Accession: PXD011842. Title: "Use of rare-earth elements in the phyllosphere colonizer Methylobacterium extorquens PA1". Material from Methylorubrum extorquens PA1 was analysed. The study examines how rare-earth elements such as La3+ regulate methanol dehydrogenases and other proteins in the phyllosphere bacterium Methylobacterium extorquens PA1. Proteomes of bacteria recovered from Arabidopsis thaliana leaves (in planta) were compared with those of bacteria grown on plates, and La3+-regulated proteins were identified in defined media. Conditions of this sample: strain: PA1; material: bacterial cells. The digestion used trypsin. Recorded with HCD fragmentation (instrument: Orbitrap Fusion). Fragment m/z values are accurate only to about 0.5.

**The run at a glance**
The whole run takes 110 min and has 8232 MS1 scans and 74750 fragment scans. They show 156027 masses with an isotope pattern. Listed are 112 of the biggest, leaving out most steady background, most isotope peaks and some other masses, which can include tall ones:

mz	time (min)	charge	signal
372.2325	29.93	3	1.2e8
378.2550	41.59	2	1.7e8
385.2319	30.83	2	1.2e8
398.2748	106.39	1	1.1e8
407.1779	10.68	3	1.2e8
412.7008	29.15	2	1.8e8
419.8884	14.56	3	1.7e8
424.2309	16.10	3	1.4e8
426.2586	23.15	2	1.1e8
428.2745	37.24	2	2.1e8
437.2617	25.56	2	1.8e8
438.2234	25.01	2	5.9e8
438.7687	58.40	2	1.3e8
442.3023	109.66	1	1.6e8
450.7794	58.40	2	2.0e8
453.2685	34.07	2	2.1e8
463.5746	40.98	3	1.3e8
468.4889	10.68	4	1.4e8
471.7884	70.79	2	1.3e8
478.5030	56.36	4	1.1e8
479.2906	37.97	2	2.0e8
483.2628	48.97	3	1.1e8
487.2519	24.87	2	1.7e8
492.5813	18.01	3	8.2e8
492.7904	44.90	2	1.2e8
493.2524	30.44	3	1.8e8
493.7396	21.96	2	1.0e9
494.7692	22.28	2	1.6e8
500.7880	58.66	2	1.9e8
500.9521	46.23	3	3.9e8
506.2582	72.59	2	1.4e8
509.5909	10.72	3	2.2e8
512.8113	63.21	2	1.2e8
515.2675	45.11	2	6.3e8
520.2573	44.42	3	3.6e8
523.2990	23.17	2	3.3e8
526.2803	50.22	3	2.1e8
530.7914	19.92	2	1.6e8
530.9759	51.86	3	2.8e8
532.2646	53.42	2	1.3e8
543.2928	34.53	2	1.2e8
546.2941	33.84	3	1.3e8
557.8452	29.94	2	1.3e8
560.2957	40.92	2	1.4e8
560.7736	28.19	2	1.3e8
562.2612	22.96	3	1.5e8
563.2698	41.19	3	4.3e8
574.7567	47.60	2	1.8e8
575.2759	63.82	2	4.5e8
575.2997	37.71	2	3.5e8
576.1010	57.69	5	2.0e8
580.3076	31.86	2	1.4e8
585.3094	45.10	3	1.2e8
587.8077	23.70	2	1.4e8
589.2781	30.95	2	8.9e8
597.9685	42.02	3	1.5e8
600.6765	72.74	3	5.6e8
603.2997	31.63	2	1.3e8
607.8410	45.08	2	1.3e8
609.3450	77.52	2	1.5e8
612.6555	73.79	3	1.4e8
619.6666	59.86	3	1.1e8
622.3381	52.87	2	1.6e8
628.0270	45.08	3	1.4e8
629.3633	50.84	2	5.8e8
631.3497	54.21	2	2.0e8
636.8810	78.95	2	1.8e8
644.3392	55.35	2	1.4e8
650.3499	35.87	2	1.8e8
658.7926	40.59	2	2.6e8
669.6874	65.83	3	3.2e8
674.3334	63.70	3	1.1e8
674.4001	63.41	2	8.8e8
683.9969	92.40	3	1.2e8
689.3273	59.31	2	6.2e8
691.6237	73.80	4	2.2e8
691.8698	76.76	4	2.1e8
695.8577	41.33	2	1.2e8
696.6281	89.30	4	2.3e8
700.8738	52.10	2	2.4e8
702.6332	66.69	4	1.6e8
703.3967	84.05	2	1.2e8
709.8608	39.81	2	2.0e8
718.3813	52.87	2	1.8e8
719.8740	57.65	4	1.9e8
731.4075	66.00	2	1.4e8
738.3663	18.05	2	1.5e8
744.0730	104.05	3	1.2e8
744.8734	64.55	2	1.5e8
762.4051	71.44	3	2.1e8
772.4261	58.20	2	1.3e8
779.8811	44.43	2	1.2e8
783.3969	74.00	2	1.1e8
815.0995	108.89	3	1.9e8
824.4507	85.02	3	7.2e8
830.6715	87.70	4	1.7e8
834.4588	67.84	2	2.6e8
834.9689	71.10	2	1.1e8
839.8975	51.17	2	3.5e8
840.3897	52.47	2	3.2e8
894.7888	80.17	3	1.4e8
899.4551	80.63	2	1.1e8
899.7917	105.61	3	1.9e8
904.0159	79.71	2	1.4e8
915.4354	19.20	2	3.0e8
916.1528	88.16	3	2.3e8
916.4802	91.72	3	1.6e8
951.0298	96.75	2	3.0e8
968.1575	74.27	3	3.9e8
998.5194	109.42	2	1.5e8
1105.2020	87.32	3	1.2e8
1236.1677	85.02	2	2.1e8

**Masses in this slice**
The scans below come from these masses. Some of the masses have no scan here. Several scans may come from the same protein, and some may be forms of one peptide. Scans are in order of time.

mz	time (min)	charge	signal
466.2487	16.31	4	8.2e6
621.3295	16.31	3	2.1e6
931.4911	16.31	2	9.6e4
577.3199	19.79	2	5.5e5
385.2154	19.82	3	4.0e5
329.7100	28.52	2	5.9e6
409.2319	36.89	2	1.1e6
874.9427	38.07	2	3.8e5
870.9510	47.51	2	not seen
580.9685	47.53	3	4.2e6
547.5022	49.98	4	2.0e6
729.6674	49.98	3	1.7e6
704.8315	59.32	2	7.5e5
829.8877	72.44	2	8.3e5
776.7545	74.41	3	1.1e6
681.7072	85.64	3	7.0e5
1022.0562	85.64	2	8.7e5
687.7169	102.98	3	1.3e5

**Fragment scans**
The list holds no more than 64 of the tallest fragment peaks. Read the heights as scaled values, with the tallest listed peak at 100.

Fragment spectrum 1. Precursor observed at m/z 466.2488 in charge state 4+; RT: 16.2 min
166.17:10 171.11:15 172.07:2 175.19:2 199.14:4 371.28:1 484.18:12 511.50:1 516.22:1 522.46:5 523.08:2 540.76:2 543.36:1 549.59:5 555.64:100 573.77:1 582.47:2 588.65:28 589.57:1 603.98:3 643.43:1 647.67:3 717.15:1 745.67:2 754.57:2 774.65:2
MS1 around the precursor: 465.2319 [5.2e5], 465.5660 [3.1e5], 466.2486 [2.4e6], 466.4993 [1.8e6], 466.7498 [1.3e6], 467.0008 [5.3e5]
Best hit: VVVDRSPSSSSTTVERR - high
Protein: Secreted protein (KEC54_17130, A0AAX3WBC0, Methylorubrum extorquens)
Peak assignments: 166.17: y2 2+ | 171.11: a2 | 175.19: y1 | 199.14: b2 | 484.18: y13 3+ | 522.46: y14 3+ | 555.64: y10 2+ or y15 3+ | 588.65: y16 3+ | 603.98: y11 2+ | 647.67: y12 2+

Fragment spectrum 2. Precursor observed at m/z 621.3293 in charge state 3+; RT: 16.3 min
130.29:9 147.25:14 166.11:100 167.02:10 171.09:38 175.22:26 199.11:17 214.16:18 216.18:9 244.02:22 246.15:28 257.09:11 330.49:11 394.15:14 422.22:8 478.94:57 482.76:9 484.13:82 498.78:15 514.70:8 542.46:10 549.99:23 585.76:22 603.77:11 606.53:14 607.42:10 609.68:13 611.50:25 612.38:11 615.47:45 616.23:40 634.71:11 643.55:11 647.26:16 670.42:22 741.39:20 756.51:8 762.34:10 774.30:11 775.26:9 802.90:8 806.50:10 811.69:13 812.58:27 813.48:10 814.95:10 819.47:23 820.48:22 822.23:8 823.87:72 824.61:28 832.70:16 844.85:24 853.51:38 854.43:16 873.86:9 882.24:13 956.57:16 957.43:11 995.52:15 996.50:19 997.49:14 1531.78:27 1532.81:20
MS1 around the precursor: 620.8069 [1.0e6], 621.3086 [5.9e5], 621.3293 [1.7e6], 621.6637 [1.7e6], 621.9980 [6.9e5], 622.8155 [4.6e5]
Same neutral mass as scan 1, in a different charge state and at about the same time. The peaks in common include scan 1's b2, y1, y2 2+, y11 2+, y12 2+ and y13 3+.
Best hit: VVVDRSPSSSSTTVERR - fairly high
Protein: Secreted protein (KEC54_17130, A0AAX3WBC0, Methylorubrum extorquens)
Peak assignments: 166.11: y2 2+ | 171.09: a2 | 175.22: y1 | 199.11: b2 | 484.13: y13 3+ | 498.78: b10-H2O 2+ | 603.77: y11 2+ | 615.47: precursor-H2O 3+ | 647.26: y12 2+ | 823.87: y15-H2O 2+ or y15-NH3 2+ | 832.70: y15 2+ | 844.85: b16 2+ | 882.24: y16 2+ | 996.50: b10-H2O | 997.49: b10-H2O M+1 | 1531.78: b15 | 1532.81: b15 M+1

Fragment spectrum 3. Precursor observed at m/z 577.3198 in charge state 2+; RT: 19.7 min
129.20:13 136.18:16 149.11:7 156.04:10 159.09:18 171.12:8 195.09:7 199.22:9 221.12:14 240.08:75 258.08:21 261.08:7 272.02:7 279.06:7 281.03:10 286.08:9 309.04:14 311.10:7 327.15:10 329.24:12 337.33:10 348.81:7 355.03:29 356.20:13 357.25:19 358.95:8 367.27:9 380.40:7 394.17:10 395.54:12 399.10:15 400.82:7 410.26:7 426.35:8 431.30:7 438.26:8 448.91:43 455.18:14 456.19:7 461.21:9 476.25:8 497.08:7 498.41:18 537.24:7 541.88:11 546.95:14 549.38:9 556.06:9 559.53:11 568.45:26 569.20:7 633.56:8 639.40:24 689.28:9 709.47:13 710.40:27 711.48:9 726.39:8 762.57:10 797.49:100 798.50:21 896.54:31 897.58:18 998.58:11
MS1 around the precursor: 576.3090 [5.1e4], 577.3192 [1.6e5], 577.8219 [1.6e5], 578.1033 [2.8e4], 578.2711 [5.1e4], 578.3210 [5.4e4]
Best hit: ASVVSAAIHGNK - high
Protein: DEAD-box ATP-dependent RNA helicase RhpA (Mchl_2794, B7KPP7, Methylorubrum extorquens)
Peak assignments: 129.20: y1-H2O | 159.09: b2 | 240.08: b3-H2O | 258.08: b3 | 261.08: y2 | 329.24: a4 | 357.25: b4 | 426.35: b5-H2O | 438.26: y4-NH3 | 448.91: y9 2+ | 455.18: y4 | 498.41: y10 2+ | 541.88: y11 2+ | 639.40: y6 | 710.40: y7 | 711.48: y7 M+1 | 797.49: y8 | 798.50: y8 M+1 | 896.54: y9 | 897.58: y9 M+1

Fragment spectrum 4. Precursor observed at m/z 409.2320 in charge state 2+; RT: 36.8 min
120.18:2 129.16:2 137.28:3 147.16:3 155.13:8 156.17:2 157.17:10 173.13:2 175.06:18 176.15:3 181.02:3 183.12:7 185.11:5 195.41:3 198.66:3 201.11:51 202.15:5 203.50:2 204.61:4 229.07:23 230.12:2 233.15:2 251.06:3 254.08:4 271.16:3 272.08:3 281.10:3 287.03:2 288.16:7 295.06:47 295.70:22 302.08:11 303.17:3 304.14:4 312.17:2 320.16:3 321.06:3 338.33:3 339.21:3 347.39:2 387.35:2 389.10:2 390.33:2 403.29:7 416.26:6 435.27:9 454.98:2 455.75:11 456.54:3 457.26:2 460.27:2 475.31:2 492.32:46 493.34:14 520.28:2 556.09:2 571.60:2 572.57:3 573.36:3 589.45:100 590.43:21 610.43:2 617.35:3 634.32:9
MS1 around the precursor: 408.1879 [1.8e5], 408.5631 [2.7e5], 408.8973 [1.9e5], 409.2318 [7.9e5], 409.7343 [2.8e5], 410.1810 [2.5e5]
Best hit: VEPGFIR - high
Protein: Metal-dependent carboxypeptidase (TK0001_0063, A0A2N9AH30, Methylorubrum extorquens)
Peak assignments: 157.17: y1-H2O | 175.06: y1 | 201.11: a2 | 229.07: b2 | 271.16: y2-NH3 | 288.16: y2 | 295.06: y5 2+ | 435.27: y3 | 492.32: y4 | 493.34: y4 M+1 | 589.45: y5 | 590.43: y5 M+1

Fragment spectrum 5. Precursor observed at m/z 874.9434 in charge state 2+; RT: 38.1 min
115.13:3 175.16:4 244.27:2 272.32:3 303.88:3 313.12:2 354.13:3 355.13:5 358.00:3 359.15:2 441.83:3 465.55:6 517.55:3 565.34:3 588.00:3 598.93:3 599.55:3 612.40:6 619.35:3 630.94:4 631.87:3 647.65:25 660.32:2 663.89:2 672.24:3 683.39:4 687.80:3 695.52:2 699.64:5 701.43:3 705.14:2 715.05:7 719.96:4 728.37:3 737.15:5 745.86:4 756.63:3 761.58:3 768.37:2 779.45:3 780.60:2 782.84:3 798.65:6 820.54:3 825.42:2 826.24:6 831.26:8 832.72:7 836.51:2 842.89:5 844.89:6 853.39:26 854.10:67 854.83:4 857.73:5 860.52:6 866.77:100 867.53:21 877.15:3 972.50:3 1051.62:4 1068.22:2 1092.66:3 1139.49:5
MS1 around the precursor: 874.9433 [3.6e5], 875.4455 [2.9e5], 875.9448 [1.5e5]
Best hit: [+43.0058]-VVVDRSPSSSSTTVER - medium
Protein: Secreted protein (KEC54_17130, A0AAX3WBC0, Methylorubrum extorquens), if the peptide is right
Peak assignments: 612.40: b5 | 647.65: y12 2+ | 699.64: b6 | 761.58: y7-H2O

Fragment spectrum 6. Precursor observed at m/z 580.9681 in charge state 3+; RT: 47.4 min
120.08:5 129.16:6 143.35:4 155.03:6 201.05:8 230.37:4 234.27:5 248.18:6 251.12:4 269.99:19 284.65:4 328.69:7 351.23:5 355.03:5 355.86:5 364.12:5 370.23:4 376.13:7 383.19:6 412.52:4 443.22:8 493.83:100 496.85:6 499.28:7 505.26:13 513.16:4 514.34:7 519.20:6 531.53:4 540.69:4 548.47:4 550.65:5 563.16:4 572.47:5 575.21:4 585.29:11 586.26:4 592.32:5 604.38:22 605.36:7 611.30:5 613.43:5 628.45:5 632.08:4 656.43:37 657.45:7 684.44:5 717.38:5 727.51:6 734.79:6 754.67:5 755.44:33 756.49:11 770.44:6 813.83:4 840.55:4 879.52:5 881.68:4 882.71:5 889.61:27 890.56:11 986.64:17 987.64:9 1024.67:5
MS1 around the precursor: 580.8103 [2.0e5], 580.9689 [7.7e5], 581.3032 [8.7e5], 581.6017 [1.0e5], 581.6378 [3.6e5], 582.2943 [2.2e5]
Best hit: AYAHAAAVPGDLVEAASK - high
Protein: Metal-dependent carboxypeptidase (TK0001_0063, A0A2N9AH30, Methylorubrum extorquens)
Peak assignments: 129.16: y1-H2O | 234.27: y2 | 443.22: b4 | 493.83: y10 2+ | 505.26: y5 | 514.34: b5 | 585.29: b6 | 586.26: b6 M+1 | 604.38: y6 | 656.43: b7 | 657.45: b7 M+1 | 717.38: y7 | 755.44: b8 | 756.49: b8 M+1 | 889.61: y9 | 890.56: y9 M+1 | 986.64: y10 | 987.64: y10 M+1 | 1024.67: b11

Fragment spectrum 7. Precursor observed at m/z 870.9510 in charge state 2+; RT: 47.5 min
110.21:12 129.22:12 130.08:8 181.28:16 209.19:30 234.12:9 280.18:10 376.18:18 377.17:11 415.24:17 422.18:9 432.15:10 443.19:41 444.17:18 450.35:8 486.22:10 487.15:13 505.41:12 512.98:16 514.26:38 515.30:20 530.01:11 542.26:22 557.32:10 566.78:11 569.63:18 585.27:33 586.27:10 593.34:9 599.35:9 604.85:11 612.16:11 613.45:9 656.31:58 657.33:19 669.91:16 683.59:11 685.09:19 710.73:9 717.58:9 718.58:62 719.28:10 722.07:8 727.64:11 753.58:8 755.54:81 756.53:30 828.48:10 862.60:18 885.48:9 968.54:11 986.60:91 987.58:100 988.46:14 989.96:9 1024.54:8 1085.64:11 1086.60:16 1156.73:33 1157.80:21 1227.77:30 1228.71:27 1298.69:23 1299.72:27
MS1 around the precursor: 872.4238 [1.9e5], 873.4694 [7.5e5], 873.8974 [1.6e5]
The same neutral mass as scan 6, at another charge and at about the same time. Recurring here: scan 6's b5, b6, b7, b8, b11, y2, y5 and y10.
Best hit: AYAHAAAVPGDLVEAASK - high
Protein: Metal-dependent carboxypeptidase (TK0001_0063, A0A2N9AH30, Methylorubrum extorquens)
Peak assignments: 110.21: immonium H | 234.12: y2 | 376.18: y4 | 415.24: a4 | 443.19: b4 | 486.22: a5 | 505.41: y5 | 514.26: b5 | 557.32: a6 | 585.27: b6 | 586.27: b6 M+1 | 656.31: b7 | 657.33: b7 M+1 | 718.58: y15 2+ | 755.54: b8 | 756.53: b8 M+1 | 968.54: y10-H2O | 986.60: y10 | 1024.54: b11 | 1085.64: y11 | 1156.73: y12 | 1157.80: y12 M+1 | 1227.77: y13 | 1228.71: y13 M+1 | 1298.69: y14

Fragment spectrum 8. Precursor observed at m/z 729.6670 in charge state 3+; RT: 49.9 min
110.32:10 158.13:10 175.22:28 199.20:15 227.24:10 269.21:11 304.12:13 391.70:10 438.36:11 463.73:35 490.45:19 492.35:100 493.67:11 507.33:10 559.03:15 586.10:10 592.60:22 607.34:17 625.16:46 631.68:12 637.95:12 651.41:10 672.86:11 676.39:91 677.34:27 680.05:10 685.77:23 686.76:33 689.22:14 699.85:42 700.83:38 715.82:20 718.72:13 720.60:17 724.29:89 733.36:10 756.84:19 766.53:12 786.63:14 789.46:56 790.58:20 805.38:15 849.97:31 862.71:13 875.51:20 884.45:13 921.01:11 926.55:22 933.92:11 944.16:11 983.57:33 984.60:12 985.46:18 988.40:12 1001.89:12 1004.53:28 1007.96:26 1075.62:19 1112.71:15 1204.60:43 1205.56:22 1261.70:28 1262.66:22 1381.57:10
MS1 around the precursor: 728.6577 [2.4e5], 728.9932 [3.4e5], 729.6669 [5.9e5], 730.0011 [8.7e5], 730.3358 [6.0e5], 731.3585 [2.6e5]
Best hit: NAERFDAAEAEGHLGEWER - high
Protein: Metal-dependent carboxypeptidase (TK0001_0063, A0A2N9AH30, Methylorubrum extorquens)
Peak assignments: 175.22: y1 | 304.12: y2 | 438.36: b8 2+ or y11 3+ | 463.73: y7 2+ | 490.45: y3 | 492.35: y8 2+ | 592.60: y10 2+ | 625.16: y16 3+ | 631.68: b12 2+ | 676.39: y5 | 677.34: y5 M+1 | 699.85: b13 2+ | 733.36: b6 | 756.84: b14 2+ | 789.46: y6 | 790.58: y6 M+1 | 875.51: b8 | 926.55: y7 | 983.57: y8 | 984.60: y8 M+1 | 1001.89: y17 2+ | 1004.53: b9 | 1075.62: b10 | 1112.71: y9 | 1204.60: b11 | 1205.56: b11 M+1 | 1261.70: b12 | 1262.66: b12 M+1

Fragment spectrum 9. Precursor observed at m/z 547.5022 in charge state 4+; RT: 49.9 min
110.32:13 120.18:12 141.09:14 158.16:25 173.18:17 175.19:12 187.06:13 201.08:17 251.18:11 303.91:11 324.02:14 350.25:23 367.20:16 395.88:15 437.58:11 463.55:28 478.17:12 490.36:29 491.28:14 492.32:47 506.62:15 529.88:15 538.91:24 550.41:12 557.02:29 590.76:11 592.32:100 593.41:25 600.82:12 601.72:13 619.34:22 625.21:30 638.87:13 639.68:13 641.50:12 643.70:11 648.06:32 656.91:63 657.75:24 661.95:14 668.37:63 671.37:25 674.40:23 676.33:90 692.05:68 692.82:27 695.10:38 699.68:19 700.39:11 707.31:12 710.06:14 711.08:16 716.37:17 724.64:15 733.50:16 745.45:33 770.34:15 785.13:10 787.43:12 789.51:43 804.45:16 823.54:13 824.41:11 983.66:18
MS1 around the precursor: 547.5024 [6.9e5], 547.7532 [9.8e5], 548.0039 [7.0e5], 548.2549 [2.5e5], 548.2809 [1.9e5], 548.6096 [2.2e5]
Same neutral mass as scan 8, in a different charge state and at about the same time. Shared peaks include that scan's b6, y1, y3, y5, y6, y8, y8 2+ and y10 2+.
Best hit: NAERFDAAEAEGHLGEWER - high
Protein: Metal-dependent carboxypeptidase (TK0001_0063, A0A2N9AH30, Methylorubrum extorquens)
Peak assignments: 110.32: immonium H | 120.18: immonium F | 158.16: a2 or y1-NH3 | 175.19: y1 | 490.36: y3 | 492.32: y8 2+ | 557.02: y9 2+ | 592.32: y10 2+ | 619.34: y4 | 648.06: y11-H2O 2+ | 656.91: y11 2+ | 668.37: y17 3+ | 676.33: y5 | 692.05: y18 3+ | 716.37: b6-NH3 | 733.50: b6 | 785.13: b15 2+ | 787.43: b7-NH3 | 789.51: y6 | 804.45: b7 | 983.66: y8

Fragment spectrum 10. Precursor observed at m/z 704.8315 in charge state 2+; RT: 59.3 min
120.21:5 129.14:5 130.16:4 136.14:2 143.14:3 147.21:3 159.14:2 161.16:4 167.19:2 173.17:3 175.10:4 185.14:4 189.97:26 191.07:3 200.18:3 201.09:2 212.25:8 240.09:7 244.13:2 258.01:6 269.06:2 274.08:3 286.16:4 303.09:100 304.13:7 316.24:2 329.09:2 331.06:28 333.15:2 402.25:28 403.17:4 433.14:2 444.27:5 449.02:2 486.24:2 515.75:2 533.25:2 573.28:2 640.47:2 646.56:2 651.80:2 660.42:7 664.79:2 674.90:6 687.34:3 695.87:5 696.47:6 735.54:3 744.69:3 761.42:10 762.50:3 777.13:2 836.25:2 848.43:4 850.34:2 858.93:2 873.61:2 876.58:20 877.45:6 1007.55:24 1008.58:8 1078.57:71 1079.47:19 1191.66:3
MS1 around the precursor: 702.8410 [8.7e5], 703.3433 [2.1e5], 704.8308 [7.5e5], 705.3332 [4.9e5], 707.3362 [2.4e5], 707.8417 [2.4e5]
Best hit: no reliable match

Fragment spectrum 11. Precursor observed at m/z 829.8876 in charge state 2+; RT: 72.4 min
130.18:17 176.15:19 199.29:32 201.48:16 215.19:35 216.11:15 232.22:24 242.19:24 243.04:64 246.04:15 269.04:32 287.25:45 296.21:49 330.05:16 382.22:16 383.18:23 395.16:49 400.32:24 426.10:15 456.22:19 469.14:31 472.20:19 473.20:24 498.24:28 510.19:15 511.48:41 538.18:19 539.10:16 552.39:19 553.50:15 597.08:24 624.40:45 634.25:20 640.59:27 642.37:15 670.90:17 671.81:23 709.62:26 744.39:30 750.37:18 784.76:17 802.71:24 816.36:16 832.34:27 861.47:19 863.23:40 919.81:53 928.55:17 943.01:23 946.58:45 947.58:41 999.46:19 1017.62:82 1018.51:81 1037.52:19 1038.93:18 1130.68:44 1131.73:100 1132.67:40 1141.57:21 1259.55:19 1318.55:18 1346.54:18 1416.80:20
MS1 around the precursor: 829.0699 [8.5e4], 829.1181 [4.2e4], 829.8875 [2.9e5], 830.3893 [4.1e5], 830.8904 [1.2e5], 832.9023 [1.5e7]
Best hit: ELASQIADSFSDYGR - high
Protein: DEAD-box ATP-dependent RNA helicase RhpA (Mchl_2794, B7KPP7, Methylorubrum extorquens)
Peak assignments: 215.19: a2 | 232.22: y2 | 243.04: b2 | 296.21: b3-H2O | 383.18: b4-H2O | 395.16: y3 | 510.19: y4 | 511.48: b5-H2O | 624.40: b6-H2O | 642.37: b6 | 744.39: y6 | 928.55: y8-H2O | 946.58: y8 | 999.46: y9-H2O | 1017.62: y9 | 1130.68: y10 | 1416.80: y13

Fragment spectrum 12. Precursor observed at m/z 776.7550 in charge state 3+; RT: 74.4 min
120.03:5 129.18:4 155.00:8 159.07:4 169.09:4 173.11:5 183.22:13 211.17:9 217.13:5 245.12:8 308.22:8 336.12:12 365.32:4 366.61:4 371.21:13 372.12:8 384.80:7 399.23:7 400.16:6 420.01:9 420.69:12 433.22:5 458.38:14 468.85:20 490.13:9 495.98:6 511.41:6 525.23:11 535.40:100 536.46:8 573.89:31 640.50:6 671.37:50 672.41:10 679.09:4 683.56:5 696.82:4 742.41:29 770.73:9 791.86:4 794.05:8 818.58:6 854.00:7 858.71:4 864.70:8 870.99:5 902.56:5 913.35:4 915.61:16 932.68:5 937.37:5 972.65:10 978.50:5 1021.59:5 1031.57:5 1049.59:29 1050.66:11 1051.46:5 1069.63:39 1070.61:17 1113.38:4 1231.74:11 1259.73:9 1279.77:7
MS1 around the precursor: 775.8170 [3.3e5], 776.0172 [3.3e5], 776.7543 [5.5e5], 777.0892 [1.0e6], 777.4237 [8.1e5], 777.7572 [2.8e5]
Best hit: ERQAADAPPLPLPGPFPVATQR - high
Protein: a variant or close relative of Metal-dependent carboxypeptidase (TK0001_0063, A0A2N9AH30, Methylorubrum extorquens)
Peak assignments: 120.03: immonium F | 336.12: b6 2+ or y6 2+ | 458.38: y8 2+ or y4-NH3 | 468.85: b9 2+ | 525.23: b10 2+ | 535.40: y10 2+ | 573.89: b11 2+ | 640.50: y12 2+ | 671.37: b6 or y6 | 679.09: b13 2+ | 742.41: b7 | 770.73: precursor-H2O 3+ | 794.05: y15 2+ | 818.58: y7 | 915.61: y8 | 972.65: y9 | 1031.57: b10-H2O | 1049.59: b10 | 1050.66: b10 M+1 | 1069.63: y10 | 1070.61: y10 M+1 | 1231.74: a12 | 1259.73: b12 | 1279.77: y12

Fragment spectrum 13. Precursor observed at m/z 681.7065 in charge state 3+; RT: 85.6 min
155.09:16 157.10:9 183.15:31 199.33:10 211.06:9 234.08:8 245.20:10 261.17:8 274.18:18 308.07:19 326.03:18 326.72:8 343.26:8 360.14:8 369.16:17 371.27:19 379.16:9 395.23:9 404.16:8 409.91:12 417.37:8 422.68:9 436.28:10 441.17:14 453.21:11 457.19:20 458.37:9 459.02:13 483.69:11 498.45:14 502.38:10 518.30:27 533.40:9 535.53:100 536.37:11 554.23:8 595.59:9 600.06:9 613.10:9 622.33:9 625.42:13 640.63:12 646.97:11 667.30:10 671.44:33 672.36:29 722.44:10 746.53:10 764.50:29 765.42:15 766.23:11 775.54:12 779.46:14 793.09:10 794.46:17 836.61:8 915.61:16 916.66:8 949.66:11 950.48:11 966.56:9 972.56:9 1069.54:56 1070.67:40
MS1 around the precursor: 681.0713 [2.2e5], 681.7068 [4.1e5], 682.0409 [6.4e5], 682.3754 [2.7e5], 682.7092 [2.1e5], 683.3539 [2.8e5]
Compared with scan 12, the neutral mass is about 285.15 Da lighter. The peaks in common include scan 12's y8, y9, y10, y10 2+, y12 2+ and y15 2+. Shifted by that mass: that scan's b7 to 457.19 (b5 here), b10 to 764.50 (b8 here).
Best hit: QAADAPPLPLPGPFPVATQR - fairly high
Protein: a variant or close relative of Metal-dependent carboxypeptidase (TK0001_0063, A0A2N9AH30, Methylorubrum extorquens)
Peak assignments: 157.10: y1-H2O | 183.15: b2-NH3 | 369.16: b4-NH3 | 404.16: y3 | 409.91: y7 2+ | 457.19: b5 | 535.53: y10 2+ | 554.23: b6 | 640.63: y12 2+ | 671.44: y6 | 764.50: b8 | 765.42: b8 M+1 | 794.46: y15 2+ | 915.61: y8 | 916.66: y8 M+1 | 972.56: y9 | 1069.54: y10 | 1070.67: y10 M+1

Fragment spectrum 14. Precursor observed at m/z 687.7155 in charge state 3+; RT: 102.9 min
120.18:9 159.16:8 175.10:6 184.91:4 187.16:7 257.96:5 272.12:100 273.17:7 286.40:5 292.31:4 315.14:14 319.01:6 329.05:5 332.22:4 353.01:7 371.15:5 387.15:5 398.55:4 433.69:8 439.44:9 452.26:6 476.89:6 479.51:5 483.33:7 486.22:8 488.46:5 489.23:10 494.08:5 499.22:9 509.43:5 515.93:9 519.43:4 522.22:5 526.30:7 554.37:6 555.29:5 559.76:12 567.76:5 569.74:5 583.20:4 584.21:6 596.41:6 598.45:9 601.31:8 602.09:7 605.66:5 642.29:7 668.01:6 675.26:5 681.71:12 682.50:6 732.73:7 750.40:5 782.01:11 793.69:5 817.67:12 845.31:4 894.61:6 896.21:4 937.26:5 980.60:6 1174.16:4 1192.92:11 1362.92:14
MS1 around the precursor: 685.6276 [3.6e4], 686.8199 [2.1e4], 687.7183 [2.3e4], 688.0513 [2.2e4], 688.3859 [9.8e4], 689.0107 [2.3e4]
Best hit: GEQLAVLSVLAHEILTDPR - high
Protein: Metal-dependent carboxypeptidase (TK0001_0063, A0A2N9AH30, Methylorubrum extorquens)
Peak assignments: 159.16: a2 | 175.10: y1 | 187.16: b2 | 272.12: y2 | 315.14: b3 | 387.15: y3 | 499.22: b5 | 515.93: y14-H2O 3+ or y14-NH3 3+ | 526.30: y9 2+ | 598.45: b6 | 601.31: y5 | 681.71: precursor-H2O 3+ | 782.01: y14 2+ | 817.67: y15 2+ | 980.60: y8

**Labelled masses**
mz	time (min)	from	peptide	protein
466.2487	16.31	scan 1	VVVDRSPSSSSTTVERR	Secreted protein (A0AAX3WBC0)
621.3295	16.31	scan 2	VVVDRSPSSSSTTVERR	Secreted protein (A0AAX3WBC0)
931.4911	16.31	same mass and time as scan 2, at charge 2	VVVDRSPSSSSTTVERR	Secreted protein (A0AAX3WBC0)
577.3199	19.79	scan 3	ASVVSAAIHGNK	DEAD-box ATP-dependent RNA helicase RhpA (B7KPP7)
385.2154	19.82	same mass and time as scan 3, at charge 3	ASVVSAAIHGNK	DEAD-box ATP-dependent RNA helicase RhpA (B7KPP7)
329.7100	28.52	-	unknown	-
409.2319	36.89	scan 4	VEPGFIR	Metal-dependent carboxypeptidase (A0A2N9AH30)
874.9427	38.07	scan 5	[+43.0058]-VVVDRSPSSSSTTVER (uncertain)	Secreted protein (A0AAX3WBC0), if the peptide is right
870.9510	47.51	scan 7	AYAHAAAVPGDLVEAASK	Metal-dependent carboxypeptidase (A0A2N9AH30)
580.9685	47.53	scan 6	AYAHAAAVPGDLVEAASK	Metal-dependent carboxypeptidase (A0A2N9AH30)
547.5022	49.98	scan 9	NAERFDAAEAEGHLGEWER	Metal-dependent carboxypeptidase (A0A2N9AH30)
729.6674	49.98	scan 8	NAERFDAAEAEGHLGEWER	Metal-dependent carboxypeptidase (A0A2N9AH30)
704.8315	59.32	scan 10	unknown	-
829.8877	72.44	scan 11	ELASQIADSFSDYGR	DEAD-box ATP-dependent RNA helicase RhpA (B7KPP7)
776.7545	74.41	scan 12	ERQAADAPPLPLPGPFPVATQR	a variant or close relative of Metal-dependent carboxypeptidase (A0A2N9AH30)
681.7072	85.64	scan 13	QAADAPPLPLPGPFPVATQR	a variant or close relative of Metal-dependent carboxypeptidase (A0A2N9AH30)
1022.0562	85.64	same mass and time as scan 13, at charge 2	QAADAPPLPLPGPFPVATQR	a variant or close relative of Metal-dependent carboxypeptidase (A0A2N9AH30)
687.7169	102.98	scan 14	GEQLAVLSVLAHEILTDPR	Metal-dependent carboxypeptidase (A0A2N9AH30)

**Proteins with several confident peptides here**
- Scans 3 and 11: 2 peptides of DEAD-box ATP-dependent RNA helicase RhpA (Mchl_2794, B7KPP7, Methylorubrum extorquens). These scans cover residues 86-100 and 268-279 of its 510 residues.
- Scans 4, 6, 7, 8, 9, 12, 13 and 14: 6 peptides of Metal-dependent carboxypeptidase (TK0001_0063, A0A2N9AH30, Methylorubrum extorquens) or of its close relatives.